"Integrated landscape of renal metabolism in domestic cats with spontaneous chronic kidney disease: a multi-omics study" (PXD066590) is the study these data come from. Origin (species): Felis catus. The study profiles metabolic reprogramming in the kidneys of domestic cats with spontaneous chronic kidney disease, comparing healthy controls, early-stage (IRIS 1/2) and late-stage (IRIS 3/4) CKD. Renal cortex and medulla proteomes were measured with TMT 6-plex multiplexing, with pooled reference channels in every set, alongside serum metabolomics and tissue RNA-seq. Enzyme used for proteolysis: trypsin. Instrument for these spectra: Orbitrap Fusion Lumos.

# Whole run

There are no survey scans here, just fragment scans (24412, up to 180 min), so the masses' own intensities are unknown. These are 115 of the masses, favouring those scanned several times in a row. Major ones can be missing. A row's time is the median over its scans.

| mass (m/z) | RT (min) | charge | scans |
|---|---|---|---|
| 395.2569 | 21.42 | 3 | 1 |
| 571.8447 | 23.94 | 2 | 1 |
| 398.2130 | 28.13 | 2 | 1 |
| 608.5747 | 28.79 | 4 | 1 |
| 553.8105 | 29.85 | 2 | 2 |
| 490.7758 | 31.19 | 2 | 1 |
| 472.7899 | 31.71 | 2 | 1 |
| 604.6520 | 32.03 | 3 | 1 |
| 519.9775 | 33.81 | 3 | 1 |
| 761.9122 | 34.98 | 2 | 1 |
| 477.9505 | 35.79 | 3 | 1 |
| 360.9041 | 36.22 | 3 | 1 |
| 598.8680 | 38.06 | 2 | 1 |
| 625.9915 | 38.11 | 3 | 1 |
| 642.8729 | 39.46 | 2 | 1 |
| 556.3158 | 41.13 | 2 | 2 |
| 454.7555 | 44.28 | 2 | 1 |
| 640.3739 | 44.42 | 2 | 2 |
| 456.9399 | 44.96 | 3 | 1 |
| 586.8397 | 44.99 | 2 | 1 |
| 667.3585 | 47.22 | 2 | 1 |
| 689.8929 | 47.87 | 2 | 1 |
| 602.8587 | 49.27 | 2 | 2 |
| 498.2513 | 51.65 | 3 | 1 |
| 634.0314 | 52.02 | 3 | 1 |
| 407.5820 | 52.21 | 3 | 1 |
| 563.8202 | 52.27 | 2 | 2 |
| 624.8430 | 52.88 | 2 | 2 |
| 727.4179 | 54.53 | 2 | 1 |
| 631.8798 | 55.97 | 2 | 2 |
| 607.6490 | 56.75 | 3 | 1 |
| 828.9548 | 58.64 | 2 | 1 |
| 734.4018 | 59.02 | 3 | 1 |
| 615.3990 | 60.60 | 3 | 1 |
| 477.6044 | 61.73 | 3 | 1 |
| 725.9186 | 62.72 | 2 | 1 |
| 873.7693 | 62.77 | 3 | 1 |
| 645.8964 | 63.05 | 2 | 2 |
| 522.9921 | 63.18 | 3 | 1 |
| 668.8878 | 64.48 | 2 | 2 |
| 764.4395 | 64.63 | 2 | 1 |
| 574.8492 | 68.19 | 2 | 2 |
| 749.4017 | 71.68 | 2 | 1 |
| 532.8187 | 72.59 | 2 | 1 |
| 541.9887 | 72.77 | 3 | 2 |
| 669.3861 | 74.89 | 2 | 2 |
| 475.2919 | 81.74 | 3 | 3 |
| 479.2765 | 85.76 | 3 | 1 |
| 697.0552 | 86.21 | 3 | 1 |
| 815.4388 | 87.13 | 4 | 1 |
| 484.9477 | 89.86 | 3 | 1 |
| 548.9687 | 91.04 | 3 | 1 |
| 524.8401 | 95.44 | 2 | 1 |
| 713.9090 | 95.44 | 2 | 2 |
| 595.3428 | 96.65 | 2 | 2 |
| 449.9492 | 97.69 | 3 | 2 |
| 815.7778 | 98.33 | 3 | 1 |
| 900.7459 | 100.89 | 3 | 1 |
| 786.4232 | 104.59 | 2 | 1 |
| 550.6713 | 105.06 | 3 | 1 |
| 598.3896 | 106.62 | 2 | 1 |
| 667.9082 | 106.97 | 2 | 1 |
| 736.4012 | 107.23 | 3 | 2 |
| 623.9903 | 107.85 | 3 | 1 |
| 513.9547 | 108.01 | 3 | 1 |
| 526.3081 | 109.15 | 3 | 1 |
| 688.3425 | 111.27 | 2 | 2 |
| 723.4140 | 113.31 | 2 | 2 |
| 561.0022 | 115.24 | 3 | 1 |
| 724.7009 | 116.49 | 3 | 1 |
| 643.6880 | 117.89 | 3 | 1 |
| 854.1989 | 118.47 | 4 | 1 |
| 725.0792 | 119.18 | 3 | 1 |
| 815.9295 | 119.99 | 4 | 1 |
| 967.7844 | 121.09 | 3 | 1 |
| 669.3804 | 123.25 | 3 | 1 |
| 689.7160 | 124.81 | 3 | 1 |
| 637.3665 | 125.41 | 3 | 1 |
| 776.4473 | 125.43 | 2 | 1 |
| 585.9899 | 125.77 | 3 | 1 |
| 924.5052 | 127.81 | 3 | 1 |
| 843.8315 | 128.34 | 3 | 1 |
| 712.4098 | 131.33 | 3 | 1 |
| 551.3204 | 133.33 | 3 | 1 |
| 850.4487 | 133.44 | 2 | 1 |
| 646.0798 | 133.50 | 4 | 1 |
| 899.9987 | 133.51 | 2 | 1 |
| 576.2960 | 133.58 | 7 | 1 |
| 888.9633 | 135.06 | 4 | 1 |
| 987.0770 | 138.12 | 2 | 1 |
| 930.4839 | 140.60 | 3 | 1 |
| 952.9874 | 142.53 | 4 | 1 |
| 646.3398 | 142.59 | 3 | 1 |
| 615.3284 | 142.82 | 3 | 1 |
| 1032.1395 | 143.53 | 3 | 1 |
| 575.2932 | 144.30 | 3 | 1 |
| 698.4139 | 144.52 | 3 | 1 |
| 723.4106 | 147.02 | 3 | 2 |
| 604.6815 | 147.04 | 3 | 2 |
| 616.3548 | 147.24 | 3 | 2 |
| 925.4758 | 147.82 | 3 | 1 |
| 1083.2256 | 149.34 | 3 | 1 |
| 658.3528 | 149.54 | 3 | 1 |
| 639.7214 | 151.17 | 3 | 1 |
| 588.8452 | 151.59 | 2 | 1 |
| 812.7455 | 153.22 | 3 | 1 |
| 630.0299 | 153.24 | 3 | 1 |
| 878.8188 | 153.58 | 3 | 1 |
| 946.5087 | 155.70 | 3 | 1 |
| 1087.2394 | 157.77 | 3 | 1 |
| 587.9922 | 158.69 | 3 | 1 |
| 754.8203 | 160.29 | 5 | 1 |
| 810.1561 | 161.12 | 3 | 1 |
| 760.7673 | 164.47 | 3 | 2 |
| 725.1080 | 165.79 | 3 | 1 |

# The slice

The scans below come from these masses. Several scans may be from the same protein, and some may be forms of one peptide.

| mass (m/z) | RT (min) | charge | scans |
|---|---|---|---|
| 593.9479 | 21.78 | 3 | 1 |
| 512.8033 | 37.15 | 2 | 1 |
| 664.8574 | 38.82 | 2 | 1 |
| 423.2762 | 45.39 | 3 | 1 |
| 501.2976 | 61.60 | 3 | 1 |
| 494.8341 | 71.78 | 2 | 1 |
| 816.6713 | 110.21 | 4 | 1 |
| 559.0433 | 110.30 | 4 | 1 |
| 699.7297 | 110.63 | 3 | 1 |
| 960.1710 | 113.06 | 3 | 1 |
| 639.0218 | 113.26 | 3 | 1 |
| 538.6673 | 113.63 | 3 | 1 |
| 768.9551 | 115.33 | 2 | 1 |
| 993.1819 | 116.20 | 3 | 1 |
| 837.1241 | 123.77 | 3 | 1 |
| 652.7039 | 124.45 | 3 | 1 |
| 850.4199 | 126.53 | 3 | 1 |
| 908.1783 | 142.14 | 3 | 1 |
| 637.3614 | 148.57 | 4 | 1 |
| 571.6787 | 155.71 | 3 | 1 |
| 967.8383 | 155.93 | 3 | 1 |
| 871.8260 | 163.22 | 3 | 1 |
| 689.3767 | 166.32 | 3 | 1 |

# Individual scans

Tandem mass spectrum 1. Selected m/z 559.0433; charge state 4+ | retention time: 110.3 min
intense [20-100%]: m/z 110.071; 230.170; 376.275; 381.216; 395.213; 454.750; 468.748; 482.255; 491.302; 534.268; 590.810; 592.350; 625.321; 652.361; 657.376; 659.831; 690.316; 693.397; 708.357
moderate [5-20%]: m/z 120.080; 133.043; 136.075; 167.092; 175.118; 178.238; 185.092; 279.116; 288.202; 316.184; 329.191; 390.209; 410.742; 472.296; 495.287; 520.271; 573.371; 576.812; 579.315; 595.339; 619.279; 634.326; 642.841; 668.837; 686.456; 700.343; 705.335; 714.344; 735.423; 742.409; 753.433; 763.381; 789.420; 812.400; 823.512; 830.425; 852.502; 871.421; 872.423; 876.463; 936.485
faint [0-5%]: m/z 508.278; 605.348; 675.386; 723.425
Labelled peaks: 110.07 -> Imm-H | 120.08 -> Imm-F | 133.04 -> Imm-C(cam) | 230.17 -> intact tag | 279.12 -> internal FM | 316.18 -> internal LTT | 376.28 -> y1 | 395.21 -> b5^2+ | 468.75 -> b6^2+ | 482.26 -> b2 | 491.30 -> y2 | 534.27 -> b7^2+ | 590.81 -> b8^2+ | 592.35 -> y3 | 595.34 -> b3 | 625.32 -> b9-H2O^2+ | 634.33 -> b9^2+ | 652.36 -> b4 | 675.39 -> y4-H2O | 693.40 -> y4 | 705.34 -> b10-H2O^2+ | 714.34 -> b10^2+ | 789.42 -> b5 | 812.40 -> b12-H2O^2+ | 936.49 -> b6
Top hit: (tmt)-HDLGHFMLSC(cam)LTTDK(tmt) 0.99

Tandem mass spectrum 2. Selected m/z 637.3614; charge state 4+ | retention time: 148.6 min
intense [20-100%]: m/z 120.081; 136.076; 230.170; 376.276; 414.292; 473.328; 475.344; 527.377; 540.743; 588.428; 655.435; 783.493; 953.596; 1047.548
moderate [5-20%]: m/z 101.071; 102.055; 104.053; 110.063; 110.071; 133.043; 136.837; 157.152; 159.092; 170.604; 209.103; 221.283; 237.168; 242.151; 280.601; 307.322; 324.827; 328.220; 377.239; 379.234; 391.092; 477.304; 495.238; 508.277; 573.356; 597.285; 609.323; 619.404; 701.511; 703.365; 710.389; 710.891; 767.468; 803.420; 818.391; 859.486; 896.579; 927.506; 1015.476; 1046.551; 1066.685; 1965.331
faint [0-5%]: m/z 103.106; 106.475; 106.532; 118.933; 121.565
Labelled peaks: 101.07 -> Imm-Q | 133.04 -> Imm-C(cam) | 230.17 -> intact tag | 242.15 -> internal LQ | 376.28 -> y1 | 391.09 -> internal C(cam)DD | 414.29 -> b2 | 475.34 -> y2 | 527.38 -> b3 | 588.43 -> y3 | 655.44 -> b4 | 701.51 -> y4 | 783.49 -> b5 | 896.58 -> b6 | 953.60 -> b7 | 1066.69 -> b8
Top hit: (tmt)-AILQQLGLNSTC(cam)DDSILVK(tmt) 0.99

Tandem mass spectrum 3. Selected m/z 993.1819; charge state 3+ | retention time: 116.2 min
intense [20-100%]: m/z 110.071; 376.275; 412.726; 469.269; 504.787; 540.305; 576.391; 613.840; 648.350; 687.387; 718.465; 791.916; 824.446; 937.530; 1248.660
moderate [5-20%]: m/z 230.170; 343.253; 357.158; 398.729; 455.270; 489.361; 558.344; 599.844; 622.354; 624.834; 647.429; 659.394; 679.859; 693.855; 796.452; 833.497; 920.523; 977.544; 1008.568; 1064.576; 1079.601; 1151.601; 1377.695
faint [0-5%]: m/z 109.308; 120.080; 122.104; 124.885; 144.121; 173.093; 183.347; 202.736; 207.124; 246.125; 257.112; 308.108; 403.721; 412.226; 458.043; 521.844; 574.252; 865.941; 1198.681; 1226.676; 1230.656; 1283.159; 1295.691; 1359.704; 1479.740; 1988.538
Labelled peaks: 110.07 -> Imm-H | 120.08 -> Imm-F | 230.17 -> intact tag | 308.11 -> internal FC(cam) | 343.25 -> b1 | 376.28 -> y1 | 403.72 -> b6-H2O^2+ | 412.73 -> b6^2+ | 469.27 -> b7^2+ | 489.36 -> y2 | 504.79 -> b8^2+ | 540.31 -> b9^2+ | 558.34 -> b4 | 576.39 -> y3 | 613.84 -> b10^2+ | 624.83 -> y11^2+ | 647.43 -> y4 | 659.39 -> a5 | 687.39 -> b5 | 693.86 -> b11^2+ | 718.47 -> y5 | 791.92 -> b13-H2O^2+ | 796.45 -> a6 | 824.45 -> b6 | 833.50 -> y6 | 920.52 -> y7 | 937.53 -> b7 | 977.54 -> y8 | 1008.57 -> b8 | 1064.58 -> y9 | 1079.60 -> b9 | 1151.60 -> y10 | 1198.68 -> a10 | 1226.68 -> b10 | 1230.66 -> y11-H2O | 1248.66 -> y11 | 1359.70 -> y12-H2O | 1377.70 -> y12
Top hit: (tmt)-LASGEHIAAFC(cam)LTEPSSGSDAASIK(tmt) 0.99

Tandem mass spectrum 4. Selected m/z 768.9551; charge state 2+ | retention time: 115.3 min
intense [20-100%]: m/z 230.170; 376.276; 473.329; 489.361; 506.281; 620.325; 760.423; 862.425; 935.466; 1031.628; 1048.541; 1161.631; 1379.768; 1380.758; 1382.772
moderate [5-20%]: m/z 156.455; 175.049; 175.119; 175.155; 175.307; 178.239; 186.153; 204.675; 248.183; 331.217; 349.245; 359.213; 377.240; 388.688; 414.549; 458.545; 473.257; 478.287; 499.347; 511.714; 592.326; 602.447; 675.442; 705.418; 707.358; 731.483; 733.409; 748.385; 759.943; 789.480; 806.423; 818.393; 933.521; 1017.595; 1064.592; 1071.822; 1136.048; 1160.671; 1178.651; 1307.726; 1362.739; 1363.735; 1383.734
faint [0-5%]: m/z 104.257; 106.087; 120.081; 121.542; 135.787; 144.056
Labelled peaks: 120.08 -> Imm-F | 230.17 -> intact tag | 349.25 -> a1 | 376.28 -> y1 | 377.24 -> b1 | 478.29 -> a2 | 489.36 -> y2 | 506.28 -> b2 | 592.33 -> a4 | 602.45 -> y3 | 620.33 -> b4 | 707.36 -> b5 | 731.48 -> y4 | 759.94 -> precursor-H2O^2+ | 806.42 -> b6 | 935.47 -> b7 | 1031.63 -> y8 | 1048.54 -> b8 | 1160.67 -> y9 | 1161.63 -> b9
Top hit: (tmt)-FEGGSVELLK(tmt) 0.99

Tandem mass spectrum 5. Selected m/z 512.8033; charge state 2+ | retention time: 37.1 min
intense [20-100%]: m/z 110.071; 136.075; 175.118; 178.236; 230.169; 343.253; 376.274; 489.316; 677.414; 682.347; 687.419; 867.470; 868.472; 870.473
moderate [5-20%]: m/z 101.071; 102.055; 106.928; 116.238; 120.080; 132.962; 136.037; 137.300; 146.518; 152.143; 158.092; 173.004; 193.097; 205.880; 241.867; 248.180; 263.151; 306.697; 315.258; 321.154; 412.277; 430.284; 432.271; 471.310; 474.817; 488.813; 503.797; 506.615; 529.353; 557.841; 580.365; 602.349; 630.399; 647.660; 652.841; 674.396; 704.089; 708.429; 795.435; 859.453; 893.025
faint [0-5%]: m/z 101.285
Labelled peaks: 136.08 -> Imm-Y | 158.09 -> y1-NH3 | 175.12 -> y1 | 230.17 -> intact tag | 315.26 -> a1 | 321.15 -> y2-NH3 | 343.25 -> b1 | 412.28 -> b2-H2O | 430.28 -> b2 | 503.80 -> precursor-H2O^2+ | 529.35 -> b3 | 630.40 -> b4 | 682.35 -> y6 | 687.42 -> b5
Top hit: (tmt)-ISVTGYR 0.98

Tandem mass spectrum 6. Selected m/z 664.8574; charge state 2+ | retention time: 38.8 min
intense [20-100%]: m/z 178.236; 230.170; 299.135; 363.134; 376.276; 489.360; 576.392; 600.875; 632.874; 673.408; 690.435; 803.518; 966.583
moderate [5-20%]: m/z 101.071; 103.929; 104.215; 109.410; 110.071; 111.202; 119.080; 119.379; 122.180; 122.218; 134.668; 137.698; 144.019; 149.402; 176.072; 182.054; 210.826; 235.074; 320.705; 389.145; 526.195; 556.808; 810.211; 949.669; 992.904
Labelled peaks: 101.07 -> Imm-Q | 230.17 -> intact tag | 235.07 -> b2 | 299.14 -> b3-CH4SO | 363.13 -> b3 | 376.28 -> y1 | 489.36 -> y2 | 526.20 -> b4 | 576.39 -> y3 | 673.41 -> y4-NH3 | 690.44 -> y4 | 803.52 -> y5 | 966.58 -> y6
Top hit: M(ox)SQYLNSLK(tmt) 0.99

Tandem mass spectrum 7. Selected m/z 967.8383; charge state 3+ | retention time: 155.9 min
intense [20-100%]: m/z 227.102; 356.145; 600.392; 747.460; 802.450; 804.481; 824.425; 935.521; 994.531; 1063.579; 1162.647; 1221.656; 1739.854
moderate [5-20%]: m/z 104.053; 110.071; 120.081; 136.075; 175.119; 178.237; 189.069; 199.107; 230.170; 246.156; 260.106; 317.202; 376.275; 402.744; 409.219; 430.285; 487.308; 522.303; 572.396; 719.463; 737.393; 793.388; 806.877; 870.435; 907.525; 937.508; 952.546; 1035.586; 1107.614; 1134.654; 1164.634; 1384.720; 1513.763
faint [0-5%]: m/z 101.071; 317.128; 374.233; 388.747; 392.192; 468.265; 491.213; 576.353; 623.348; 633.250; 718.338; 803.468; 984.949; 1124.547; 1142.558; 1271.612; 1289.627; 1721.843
Labelled peaks: 101.07 -> Imm-Q | 104.05 -> Imm-M | 120.08 -> Imm-F | 136.08 -> Imm-Y | 175.12 -> y1 | 189.07 -> internal GM | 199.11 -> internal PE-CO | 227.10 -> internal PE | 230.17 -> intact tag | 246.16 -> y2 | 260.11 -> internal MQ | 317.13 -> internal GMQ | 317.20 -> b1 | 356.15 -> internal PEE | 392.19 -> y3-NH3 | 409.22 -> y3 | 430.29 -> b2 | 487.31 -> b3 | 522.30 -> y4 | 572.40 -> a4 | 600.39 -> b4 | 623.35 -> y5 | 633.25 -> internal PEEYGG | 719.46 -> a5 | 737.39 -> y6 | 747.46 -> b5 | 804.48 -> b6 | 824.43 -> y7 | 870.44 -> y16^2+ | 907.53 -> a7 | 935.52 -> b7 | 937.51 -> y8 | 994.53 -> y9 | 1035.59 -> a8 | 1063.58 -> b8 | 1107.61 -> y10 | 1134.65 -> a9 | 1142.56 -> y21-H2O^2+ | 1162.65 -> b9 | 1164.63 -> y11 | 1221.66 -> y12 | 1384.72 -> y13 | 1513.76 -> y14 | 1721.84 -> y16-H2O | 1739.85 -> y16
Top hit: (tmt)-SLGLFGMQVPEEYGGLGLSNTLYAR 0.99

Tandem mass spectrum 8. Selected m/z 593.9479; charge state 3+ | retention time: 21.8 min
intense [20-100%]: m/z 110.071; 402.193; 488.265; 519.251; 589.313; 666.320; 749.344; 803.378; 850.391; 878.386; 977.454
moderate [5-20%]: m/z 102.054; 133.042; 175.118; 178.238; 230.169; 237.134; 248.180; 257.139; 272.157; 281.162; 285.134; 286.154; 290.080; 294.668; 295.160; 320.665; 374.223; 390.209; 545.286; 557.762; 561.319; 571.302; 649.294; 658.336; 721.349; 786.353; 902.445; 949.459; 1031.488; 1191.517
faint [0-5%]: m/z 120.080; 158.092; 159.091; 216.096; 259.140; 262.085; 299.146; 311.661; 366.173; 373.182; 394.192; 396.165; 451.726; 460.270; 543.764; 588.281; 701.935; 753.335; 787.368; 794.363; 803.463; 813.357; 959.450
Labelled peaks: 102.05 -> Imm-E | 110.07 -> Imm-H | 120.08 -> Imm-F | 133.04 -> Imm-C(cam) | 158.09 -> y1-NH3 | 175.12 -> y1 | 216.10 -> internal NT | 230.17 -> intact tag | 237.13 -> internal VH | 257.14 -> internal HF-CO | 259.14 -> y2-NH3 | 262.09 -> internal TC(cam) | 285.13 -> internal HF | 290.08 -> internal C(cam)E | 366.17 -> internal EVH | 373.18 -> y3-NH3 | 374.22 -> b2 | 390.21 -> y3 | 402.19 -> y6^2+ | 451.73 -> y7^2+ | 460.27 -> a3 | 488.27 -> b3 | 519.25 -> y4 | 557.76 -> b8^2+ | 561.32 -> a4 | 571.30 -> b4-H2O | 589.31 -> b4 | 649.29 -> y5-NH3 | 666.32 -> y5 | 721.35 -> a5 | 749.34 -> b5 | 786.35 -> y6-NH3 | 803.38 -> y6 | 850.39 -> a6 | 878.39 -> b6 | 902.45 -> y7 | 949.46 -> a7 | 959.45 -> b7-H2O | 977.45 -> b7 | 1031.49 -> y8 | 1191.52 -> y9
Top hit: (tmt)-GSNTC(cam)EVHFENTR 0.99

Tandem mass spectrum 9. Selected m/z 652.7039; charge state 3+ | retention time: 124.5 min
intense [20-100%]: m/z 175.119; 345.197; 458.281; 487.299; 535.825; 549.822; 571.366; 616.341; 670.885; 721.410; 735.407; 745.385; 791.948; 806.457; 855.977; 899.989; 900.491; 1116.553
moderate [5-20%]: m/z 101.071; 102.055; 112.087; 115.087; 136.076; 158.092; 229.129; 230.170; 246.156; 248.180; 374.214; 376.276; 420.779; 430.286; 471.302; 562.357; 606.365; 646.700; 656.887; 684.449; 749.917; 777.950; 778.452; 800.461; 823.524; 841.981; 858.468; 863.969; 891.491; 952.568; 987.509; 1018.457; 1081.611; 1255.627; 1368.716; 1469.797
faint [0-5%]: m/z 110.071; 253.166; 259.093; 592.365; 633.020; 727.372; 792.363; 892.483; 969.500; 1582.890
Labelled peaks: 101.07 -> Imm-Q | 102.06 -> Imm-E | 112.09 -> Imm-R-NH3 | 158.09 -> y1-NH3 | 175.12 -> y1 | 229.13 -> y2-NH3 | 230.17 -> intact tag | 246.16 -> y2 | 259.09 -> internal EE | 345.20 -> b1 | 374.21 -> y3 | 420.78 -> b5^2+ | 430.29 -> a2 | 458.28 -> b2 | 487.30 -> y4 | 549.82 -> b7^2+ | 571.37 -> b3 | 606.37 -> b8^2+ | 616.34 -> y5 | 646.70 -> precursor-H2O^3+ | 670.89 -> b9^2+ | 684.45 -> b4 | 727.37 -> y6-H2O | 735.41 -> b10^2+ | 745.39 -> y6 | 749.92 -> y12^2+ | 791.95 -> b11^2+ | 806.46 -> y13^2+ | 823.52 -> b5-NH3 | 855.98 -> b12^2+ | 858.47 -> y7 | 891.49 -> b13^2+ | 952.57 -> b6-NH3 | 969.50 -> y8-H2O | 987.51 -> y8 | 1081.61 -> b7-NH3 | 1116.55 -> y9 | 1255.63 -> y10-NH3 | 1368.72 -> y11-NH3 | 1469.80 -> b10 | 1582.89 -> b11
Top hit: (tmt)-DIILREELEELQAR 0.99

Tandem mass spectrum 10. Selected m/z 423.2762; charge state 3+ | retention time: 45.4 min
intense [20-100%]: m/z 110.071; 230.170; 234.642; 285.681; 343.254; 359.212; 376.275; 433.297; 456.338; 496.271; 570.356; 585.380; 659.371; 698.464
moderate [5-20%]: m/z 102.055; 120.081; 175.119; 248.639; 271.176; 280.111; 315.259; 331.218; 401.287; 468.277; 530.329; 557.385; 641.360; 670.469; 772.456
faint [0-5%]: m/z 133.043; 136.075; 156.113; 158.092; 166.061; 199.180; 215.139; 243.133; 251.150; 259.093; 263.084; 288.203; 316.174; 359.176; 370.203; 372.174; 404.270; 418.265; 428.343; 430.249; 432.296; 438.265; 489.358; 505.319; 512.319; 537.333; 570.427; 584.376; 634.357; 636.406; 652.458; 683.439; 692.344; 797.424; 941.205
Labelled peaks: 102.06 -> Imm-E | 110.07 -> Imm-H | 215.14 -> internal IE-CO | 230.17 -> intact tag | 243.13 -> internal IE | 251.15 -> internal IH | 285.68 -> y3^2+ | 315.26 -> a1 | 343.25 -> b1 | 376.28 -> y1 | 418.27 -> b5^2+ | 428.34 -> a2 | 433.30 -> y2 | 456.34 -> b2 | 557.39 -> a3 | 570.36 -> y3 | 585.38 -> b3 | 670.47 -> a4 | 683.44 -> y4 | 698.46 -> b4
Top hit: (tmt)-LIEIHGK(tmt) 0.99
Likely also present: (tmt)-EHIEELLR/3 at m/z 423.24, with 175.12 -> y1 | 288.20 -> y2 | 401.29 -> y3 | 496.27 -> b2 | 530.33 -> y4 | 659.37 -> y5 | 772.46 -> y6

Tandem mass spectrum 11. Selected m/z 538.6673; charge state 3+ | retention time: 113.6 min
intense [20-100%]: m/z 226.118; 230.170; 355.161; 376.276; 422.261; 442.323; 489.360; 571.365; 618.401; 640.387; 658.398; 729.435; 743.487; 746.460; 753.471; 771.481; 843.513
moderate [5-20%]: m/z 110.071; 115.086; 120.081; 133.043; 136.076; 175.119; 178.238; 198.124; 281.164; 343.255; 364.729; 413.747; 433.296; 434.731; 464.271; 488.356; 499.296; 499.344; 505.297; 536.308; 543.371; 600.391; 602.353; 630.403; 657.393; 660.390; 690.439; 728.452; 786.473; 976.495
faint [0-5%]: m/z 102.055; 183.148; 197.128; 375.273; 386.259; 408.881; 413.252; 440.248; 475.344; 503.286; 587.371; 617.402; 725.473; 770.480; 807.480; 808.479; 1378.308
Labelled peaks: none made
Top hit: no reliable match

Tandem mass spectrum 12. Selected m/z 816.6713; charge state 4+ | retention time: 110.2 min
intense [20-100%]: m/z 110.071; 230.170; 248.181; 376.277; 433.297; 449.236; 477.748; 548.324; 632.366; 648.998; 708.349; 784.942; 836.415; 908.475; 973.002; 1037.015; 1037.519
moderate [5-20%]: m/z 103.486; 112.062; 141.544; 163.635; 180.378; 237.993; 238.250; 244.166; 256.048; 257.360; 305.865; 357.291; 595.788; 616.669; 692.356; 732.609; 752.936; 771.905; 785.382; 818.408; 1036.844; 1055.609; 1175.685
Labelled peaks: none made
Top hit: no reliable match

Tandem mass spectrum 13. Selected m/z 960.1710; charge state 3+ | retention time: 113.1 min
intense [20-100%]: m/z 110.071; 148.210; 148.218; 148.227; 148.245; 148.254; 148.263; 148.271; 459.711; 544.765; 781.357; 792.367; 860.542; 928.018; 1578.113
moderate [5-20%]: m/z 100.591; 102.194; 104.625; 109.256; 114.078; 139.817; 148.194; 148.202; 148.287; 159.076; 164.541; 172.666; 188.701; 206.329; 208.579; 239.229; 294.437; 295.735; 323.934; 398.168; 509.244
Labelled peaks: 110.07 -> Imm-H | 398.17 -> internal PAND | 459.71 -> b6^2+ | 509.24 -> b7^2+ | 544.77 -> b8^2+ | 781.36 -> b5 | 860.54 -> y6
Top hit: (tmt)-YESGDHVAVYPANDSALVSQLGK(tmt) 0.60

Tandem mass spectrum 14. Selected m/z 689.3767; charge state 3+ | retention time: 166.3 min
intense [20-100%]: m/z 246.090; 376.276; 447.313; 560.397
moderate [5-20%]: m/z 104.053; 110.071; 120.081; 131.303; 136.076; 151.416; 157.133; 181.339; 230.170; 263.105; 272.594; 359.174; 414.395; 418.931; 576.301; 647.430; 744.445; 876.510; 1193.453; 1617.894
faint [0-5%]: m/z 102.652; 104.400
Labelled peaks: none made
Top hit: no peptide assigned

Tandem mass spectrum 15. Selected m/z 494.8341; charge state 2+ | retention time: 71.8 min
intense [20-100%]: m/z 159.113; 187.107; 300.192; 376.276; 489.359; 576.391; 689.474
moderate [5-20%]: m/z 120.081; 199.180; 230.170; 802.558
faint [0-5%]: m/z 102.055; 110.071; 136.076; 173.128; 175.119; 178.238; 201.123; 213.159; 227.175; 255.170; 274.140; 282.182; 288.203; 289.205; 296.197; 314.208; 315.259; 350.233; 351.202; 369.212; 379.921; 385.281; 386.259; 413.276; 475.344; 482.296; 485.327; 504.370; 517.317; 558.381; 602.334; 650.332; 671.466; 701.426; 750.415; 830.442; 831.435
Labelled peaks: 159.11 -> a2 | 173.13 -> internal IS-CO | 187.11 -> b2 | 199.18 -> internal LI-CO | 201.12 -> internal IS | 213.16 -> internal VL | 227.18 -> internal LI | 230.17 -> intact tag | 282.18 -> b3-H2O | 296.20 -> internal LIS-H2O | 300.19 -> b3 | 314.21 -> internal LIS | 376.28 -> y1 | 385.28 -> a4 | 413.28 -> b4 | 482.30 -> b5-H2O | 489.36 -> y2 | 558.38 -> y3-H2O | 576.39 -> y3 | 671.47 -> y4-H2O | 689.47 -> y4 | 802.56 -> y5
Top hit: SVLISLK(tmt) 0.99

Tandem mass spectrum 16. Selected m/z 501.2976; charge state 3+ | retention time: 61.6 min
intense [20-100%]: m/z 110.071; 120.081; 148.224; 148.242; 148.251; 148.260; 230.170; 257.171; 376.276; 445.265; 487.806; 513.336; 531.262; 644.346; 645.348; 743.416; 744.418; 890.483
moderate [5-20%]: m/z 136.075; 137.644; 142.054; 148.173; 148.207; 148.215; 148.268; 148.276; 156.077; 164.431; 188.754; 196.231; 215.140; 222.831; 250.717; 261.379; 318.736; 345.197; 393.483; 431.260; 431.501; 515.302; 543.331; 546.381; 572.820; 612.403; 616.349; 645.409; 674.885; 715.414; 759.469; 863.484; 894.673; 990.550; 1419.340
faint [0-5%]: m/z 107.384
Labelled peaks: 110.07 -> Imm-H | 120.08 -> Imm-F | 230.17 -> intact tag | 257.17 -> y2^2+ | 376.28 -> y1 | 513.34 -> y2 | 531.26 -> b3 | 612.40 -> y3 | 616.35 -> a4 | 644.35 -> b4 | 715.41 -> a5 | 743.42 -> b5 | 759.47 -> y4 | 890.48 -> b6
Top hit: (tmt)-EGDIVFVHK(tmt) 0.99

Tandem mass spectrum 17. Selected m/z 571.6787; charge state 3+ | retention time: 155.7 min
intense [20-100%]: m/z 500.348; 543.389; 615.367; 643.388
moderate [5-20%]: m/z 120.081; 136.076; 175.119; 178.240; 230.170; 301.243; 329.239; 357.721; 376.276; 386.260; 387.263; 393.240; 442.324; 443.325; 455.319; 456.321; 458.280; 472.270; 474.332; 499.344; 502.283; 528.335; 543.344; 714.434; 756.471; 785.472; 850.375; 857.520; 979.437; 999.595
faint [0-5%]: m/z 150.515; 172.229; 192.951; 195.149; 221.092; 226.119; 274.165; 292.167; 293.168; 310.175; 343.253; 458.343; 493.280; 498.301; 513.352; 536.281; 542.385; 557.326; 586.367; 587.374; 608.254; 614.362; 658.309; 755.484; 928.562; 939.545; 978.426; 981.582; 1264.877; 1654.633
Labelled peaks: 175.12 -> y1 | 230.17 -> intact tag | 498.30 -> y4-NH3 | 502.28 -> b3 | 586.37 -> y5 | 587.37 -> a4 | 615.37 -> b4 | 643.39 -> y6 | 714.43 -> b5 | 756.47 -> y7 | 785.47 -> b6 | 857.52 -> y8 | 928.56 -> y9 | 939.55 -> b8-H2O | 981.58 -> y10-H2O | 999.60 -> y10
Top hit: (tmt)-SANLVAATLGAILNR 0.99

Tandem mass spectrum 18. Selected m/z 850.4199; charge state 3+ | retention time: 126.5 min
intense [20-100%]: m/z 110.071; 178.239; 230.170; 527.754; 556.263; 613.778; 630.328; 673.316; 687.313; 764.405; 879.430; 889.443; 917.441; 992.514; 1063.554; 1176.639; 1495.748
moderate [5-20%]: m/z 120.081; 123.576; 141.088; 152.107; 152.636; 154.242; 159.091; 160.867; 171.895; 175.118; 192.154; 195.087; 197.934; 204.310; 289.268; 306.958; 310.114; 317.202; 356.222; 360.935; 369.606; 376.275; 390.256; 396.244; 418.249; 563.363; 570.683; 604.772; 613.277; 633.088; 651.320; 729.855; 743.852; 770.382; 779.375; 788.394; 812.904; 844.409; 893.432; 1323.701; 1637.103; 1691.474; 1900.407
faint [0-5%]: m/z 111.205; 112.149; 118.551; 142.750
Labelled peaks: 110.07 -> Imm-H | 120.08 -> Imm-F | 175.12 -> y1 | 195.09 -> internal HG | 230.17 -> intact tag | 310.11 -> internal HGD | 317.20 -> b1 | 390.26 -> a2 | 418.25 -> b2 | 527.75 -> b8^2+ | 556.26 -> b9^2+ | 604.77 -> b10-H2O^2+ | 613.78 -> b10^2+ | 630.33 -> b4 | 651.32 -> y6 | 687.31 -> b11^2+ | 743.85 -> b12^2+ | 764.41 -> y7 | 770.38 -> b6-H2O | 779.38 -> b13^2+ | 788.39 -> b6 | 844.41 -> precursor-H2O^3+ | 879.43 -> y8 | 889.44 -> a7 | 893.43 -> b15^2+ | 917.44 -> b7 | 992.51 -> y9 | 1063.55 -> y10 | 1176.64 -> y11 | 1323.70 -> y12 | 1495.75 -> y14
Top hit: (tmt)-STPDGTEHGDFLALDLGGTNFR 0.99

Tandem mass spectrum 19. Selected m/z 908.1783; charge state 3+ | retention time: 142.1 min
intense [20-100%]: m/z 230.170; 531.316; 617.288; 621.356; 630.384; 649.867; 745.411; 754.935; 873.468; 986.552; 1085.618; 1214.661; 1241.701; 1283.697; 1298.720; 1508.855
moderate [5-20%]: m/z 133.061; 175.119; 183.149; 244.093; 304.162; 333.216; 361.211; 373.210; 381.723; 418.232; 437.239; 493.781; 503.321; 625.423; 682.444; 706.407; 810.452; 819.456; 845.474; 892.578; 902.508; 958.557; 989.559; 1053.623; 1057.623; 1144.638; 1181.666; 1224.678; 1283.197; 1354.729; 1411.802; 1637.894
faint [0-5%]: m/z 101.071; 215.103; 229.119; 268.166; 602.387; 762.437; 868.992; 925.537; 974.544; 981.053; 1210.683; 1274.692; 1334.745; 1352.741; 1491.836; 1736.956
Labelled peaks: 101.07 -> Imm-Q | 175.12 -> y1 | 215.10 -> internal VD | 229.12 -> internal VE | 230.17 -> intact tag | 244.09 -> internal DQ | 268.17 -> internal PLG | 304.16 -> y2 | 333.22 -> a1 | 361.21 -> b1 | 418.23 -> b2 | 503.32 -> a3 | 531.32 -> b3 | 602.39 -> a4 | 617.29 -> y5 | 621.36 -> y9^2+ | 625.42 -> internal PGLK(tmt) | 630.38 -> b4 | 649.87 -> y10^2+ | 706.41 -> y11^2+ | 745.41 -> b5 | 754.94 -> y12^2+ | 810.45 -> y13-H2O^2+ | 819.46 -> y13^2+ | 845.47 -> a6 | 868.99 -> y14^2+ | 873.47 -> b6 | 902.51 -> precursor-NH3^3+ | 925.54 -> y15^2+ | 958.56 -> a7 | 974.54 -> y6 | 981.05 -> y16-NH3^2+ | 986.55 -> b7 | 989.56 -> y16^2+ | 1053.62 -> b16^2+ | 1057.62 -> a8 | 1085.62 -> b8 | 1144.64 -> y8 | 1181.67 -> y20^2+ | 1214.66 -> b9 | 1224.68 -> y9-NH3 | 1241.70 -> y9 | 1274.69 -> b20^2+ | 1298.72 -> y10 | 1411.80 -> y11 | 1491.84 -> y12-NH3 | 1508.86 -> y12 | 1637.89 -> y13 | 1736.96 -> y14
Top hit: (tmt)-MGLVDQLVEPLGPGLK(tmt)PSEER 0.99

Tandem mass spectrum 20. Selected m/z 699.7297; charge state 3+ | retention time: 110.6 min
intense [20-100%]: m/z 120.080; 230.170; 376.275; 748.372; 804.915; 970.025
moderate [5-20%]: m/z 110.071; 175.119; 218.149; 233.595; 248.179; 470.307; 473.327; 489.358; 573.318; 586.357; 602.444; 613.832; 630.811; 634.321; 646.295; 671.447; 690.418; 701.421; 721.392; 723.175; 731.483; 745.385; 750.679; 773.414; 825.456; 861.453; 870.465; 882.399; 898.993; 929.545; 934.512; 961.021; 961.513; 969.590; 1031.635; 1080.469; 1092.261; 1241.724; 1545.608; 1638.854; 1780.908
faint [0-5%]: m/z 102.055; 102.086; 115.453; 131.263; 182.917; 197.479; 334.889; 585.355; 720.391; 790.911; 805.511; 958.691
Relative to scan 4, the neutral mass is about 560.27 Da heavier. The peaks in common include that scan's y1, y2, y3, y4 and y8.
Labelled peaks: 102.06 -> Imm-E | 120.08 -> Imm-F | 230.17 -> intact tag | 376.28 -> y1 | 489.36 -> y2 | 602.44 -> y3 | 634.32 -> b10^2+ | 731.48 -> y4 | 748.37 -> b12^2+ | 773.41 -> b5-NH3 | 804.92 -> b13^2+ | 825.46 -> y13^2+ | 861.45 -> b14^2+ | 898.99 -> y14^2+ | 1031.64 -> y8
Top hit: (tmt)-AFGERFEGGSVELLK(tmt) 0.99

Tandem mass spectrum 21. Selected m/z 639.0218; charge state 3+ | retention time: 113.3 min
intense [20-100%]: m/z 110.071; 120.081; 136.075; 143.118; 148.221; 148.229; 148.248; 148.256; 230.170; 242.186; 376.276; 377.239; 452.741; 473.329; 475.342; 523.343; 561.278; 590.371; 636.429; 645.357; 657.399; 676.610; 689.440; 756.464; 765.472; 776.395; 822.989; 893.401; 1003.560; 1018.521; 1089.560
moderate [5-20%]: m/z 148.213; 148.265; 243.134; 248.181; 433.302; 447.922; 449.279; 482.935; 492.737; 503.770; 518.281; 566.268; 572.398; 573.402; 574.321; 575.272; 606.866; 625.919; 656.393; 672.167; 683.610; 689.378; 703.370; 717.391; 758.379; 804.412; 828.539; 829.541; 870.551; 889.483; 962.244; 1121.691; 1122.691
Labelled peaks: 110.07 -> Imm-H | 230.17 -> intact tag | 376.28 -> y1 | 475.34 -> y2 | 590.37 -> y3 | 645.36 -> b3 | 689.44 -> y4 | 758.38 -> b4-H2O | 776.40 -> b4 | 889.48 -> b5 | 1018.52 -> b6 | 1089.56 -> b7
Top hit: (tmt)-WQTMIEAHVDVK(tmt) 0.99

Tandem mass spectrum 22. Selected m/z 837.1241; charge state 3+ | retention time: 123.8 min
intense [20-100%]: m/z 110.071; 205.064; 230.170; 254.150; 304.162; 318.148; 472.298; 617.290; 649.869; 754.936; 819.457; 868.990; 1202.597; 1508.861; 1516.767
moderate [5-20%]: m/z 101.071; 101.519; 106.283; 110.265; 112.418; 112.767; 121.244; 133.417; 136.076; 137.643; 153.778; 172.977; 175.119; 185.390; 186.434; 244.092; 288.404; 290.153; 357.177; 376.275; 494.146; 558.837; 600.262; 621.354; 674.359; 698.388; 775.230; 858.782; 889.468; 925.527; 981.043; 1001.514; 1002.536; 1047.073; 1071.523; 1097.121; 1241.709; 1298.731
Against scan 19, this peptide measures about 213.16 Da lighter. The peaks in common include that scan's y9^2+, y10, y10^2+, y12, y12^2+, y13^2+, y14^2+ and y15^2+. Shifted by that mass: scan 19's b2 to 205.06, b3 to 318.15.
Labelled peaks: 101.07 -> Imm-Q | 175.12 -> y1 | 205.06 -> b2 | 230.17 -> intact tag | 244.09 -> internal DQ | 254.15 -> b3-CH4SO | 290.15 -> a3 | 304.16 -> y2 | 318.15 -> b3 | 357.18 -> internal DQL | 600.26 -> y5-NH3 | 617.29 -> y5 | 621.35 -> y9^2+ | 649.87 -> y10^2+ | 754.94 -> y12^2+ | 819.46 -> y13^2+ | 868.99 -> y14^2+ | 925.53 -> y15^2+ | 981.04 -> y16-NH3^2+ | 1047.07 -> y17^2+ | 1241.71 -> y9 | 1298.73 -> y10 | 1508.86 -> y12
Top hit: M(ox)GLVDQLVEPLGPGLK(tmt)PSEER 0.99

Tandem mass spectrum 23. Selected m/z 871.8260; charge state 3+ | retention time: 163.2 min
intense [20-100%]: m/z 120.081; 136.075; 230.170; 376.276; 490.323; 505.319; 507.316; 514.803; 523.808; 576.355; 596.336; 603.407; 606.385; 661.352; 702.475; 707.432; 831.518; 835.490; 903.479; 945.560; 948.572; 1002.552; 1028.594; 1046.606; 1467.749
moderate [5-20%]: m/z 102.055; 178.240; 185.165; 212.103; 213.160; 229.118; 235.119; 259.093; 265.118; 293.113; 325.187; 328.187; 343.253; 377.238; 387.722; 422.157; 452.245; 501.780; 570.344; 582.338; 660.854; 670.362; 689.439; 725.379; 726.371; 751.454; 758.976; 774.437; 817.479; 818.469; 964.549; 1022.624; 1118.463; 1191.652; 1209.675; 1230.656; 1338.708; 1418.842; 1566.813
Labelled peaks: 102.06 -> Imm-E | 120.08 -> Imm-F | 136.08 -> Imm-Y | 185.17 -> internal LV-CO | 213.16 -> internal LV | 229.12 -> internal VE | 230.17 -> intact tag | 259.09 -> internal EE | 265.12 -> internal TY | 293.11 -> internal YE | 328.19 -> internal EVV | 376.28 -> y1 | 377.24 -> b1 | 422.16 -> internal YEE | 490.32 -> b2 | 507.32 -> y2 | 603.41 -> b3 | 606.39 -> y3 | 702.48 -> b4 | 707.43 -> y4 | 817.48 -> y5-H2O | 818.47 -> y5-NH3 | 831.52 -> b5 | 835.49 -> y5 | 945.56 -> b6 | 948.57 -> y6 | 1028.59 -> b7-H2O | 1046.61 -> b7 | 1191.65 -> b8-H2O | 1209.68 -> b8 | 1338.71 -> b9 | 1467.75 -> b10 | 1566.81 -> b11
Top hit: (tmt)-FILVENTYEEVVLQTVMK(tmt) 0.99
Likely also present: (tmt)-IASC(cam)LEVLDVFLNQPHPVLSSFVLAEK(tmt)/4 at m/z 871.74, with 505.32 -> y2 | 576.36 -> y3 | 661.35 -> b4 | 689.44 -> y4 | 774.44 -> b5 | 903.48 -> b6 | 1002.55 -> b7 | 1230.66 -> b9 | 1418.84 -> y11

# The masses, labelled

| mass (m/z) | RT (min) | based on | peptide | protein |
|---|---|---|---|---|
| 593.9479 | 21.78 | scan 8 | (tmt)-GSNTC(cam)EVHFENTR | ACAD9 |
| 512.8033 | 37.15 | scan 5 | (tmt)-ISVTGYR | Prealbumin-like fold domain-containing protein (A0ABI7XG29) |
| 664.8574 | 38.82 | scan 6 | M(ox)SQYLNSLK(tmt) | CYB5R1 |
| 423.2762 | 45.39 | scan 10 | (tmt)-LIEIHGK(tmt) | Prealbumin-like fold domain-containing protein (A0ABI7XG29) |
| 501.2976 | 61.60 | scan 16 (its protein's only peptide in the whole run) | (tmt)-EGDIVFVHK(tmt) | SH3RF1 (rests on one peptide) |
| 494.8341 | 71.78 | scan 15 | SVLISLK(tmt) | CLTA |
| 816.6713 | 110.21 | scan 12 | unknown | - |
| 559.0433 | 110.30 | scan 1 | (tmt)-HDLGHFMLSC(cam)LTTDK(tmt) | BLVRB |
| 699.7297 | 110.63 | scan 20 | (tmt)-AFGERFEGGSVELLK(tmt) | HADHA |
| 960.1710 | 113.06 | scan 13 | (tmt)-YESGDHVAVYPANDSALVSQLGK(tmt) (uncertain) | POR, if the peptide is right |
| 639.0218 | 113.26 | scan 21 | (tmt)-WQTMIEAHVDVK(tmt) | RPS3A |
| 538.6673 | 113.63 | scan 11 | unknown | - |
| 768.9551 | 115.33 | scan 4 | (tmt)-FEGGSVELLK(tmt) | HADHA |
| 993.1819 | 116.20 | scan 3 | (tmt)-LASGEHIAAFC(cam)LTEPSSGSDAASIK(tmt) | ACAD9 |
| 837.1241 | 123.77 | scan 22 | M(ox)GLVDQLVEPLGPGLK(tmt)PSEER | HADHA |
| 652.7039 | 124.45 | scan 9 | (tmt)-DIILREELEELQAR | CYB5R1 |
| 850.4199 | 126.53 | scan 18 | (tmt)-STPDGTEHGDFLALDLGGTNFR | HK1 |
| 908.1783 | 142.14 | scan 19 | (tmt)-MGLVDQLVEPLGPGLK(tmt)PSEER | HADHA |
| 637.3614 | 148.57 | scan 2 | (tmt)-AILQQLGLNSTC(cam)DDSILVK(tmt) | HK1 |
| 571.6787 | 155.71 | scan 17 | (tmt)-SANLVAATLGAILNR | HK1 |
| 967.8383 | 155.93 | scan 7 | (tmt)-SLGLFGMQVPEEYGGLGLSNTLYAR | ACAD9 |
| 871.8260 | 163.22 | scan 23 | (tmt)-FILVENTYEEVVLQTVMK(tmt) | NIBAN2 |
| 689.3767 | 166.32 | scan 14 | unknown | - |

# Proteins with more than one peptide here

- Scans 2, 17 and 18: 3 peptides of hexokinase (HK1, A0ABI7Y7U3). These scans cover residues 521-535, 657-678 and 941-959 of its 1056 residues.
- Scans 3, 7 and 8: 3 peptides of Acyl-CoA dehydrogenase family member 9 (ACAD9, A0ABI7WV79). These scans cover residues 103-127, 169-193 and 267-279 of its 621 residues.
- Scans 4, 19, 20 and 22: 3 peptides of enoyl-CoA hydratase (HADHA, A0ABI7XMS2). These scans cover residues 215-235 and 606-620 of its 791 residues.
- Scans 5 and 10: 2 peptides of Prealbumin-like fold domain-containing protein (A0ABI7XG29). These scans cover residues 792-798 and 1010-1016 of its 1280 residues.
- Scans 6 and 9: 2 peptides of NADH-cytochrome b5 reductase (CYB5R1, A0ABI7XJ57). These scans cover residues 131-139 and 219-232 of its 305 residues.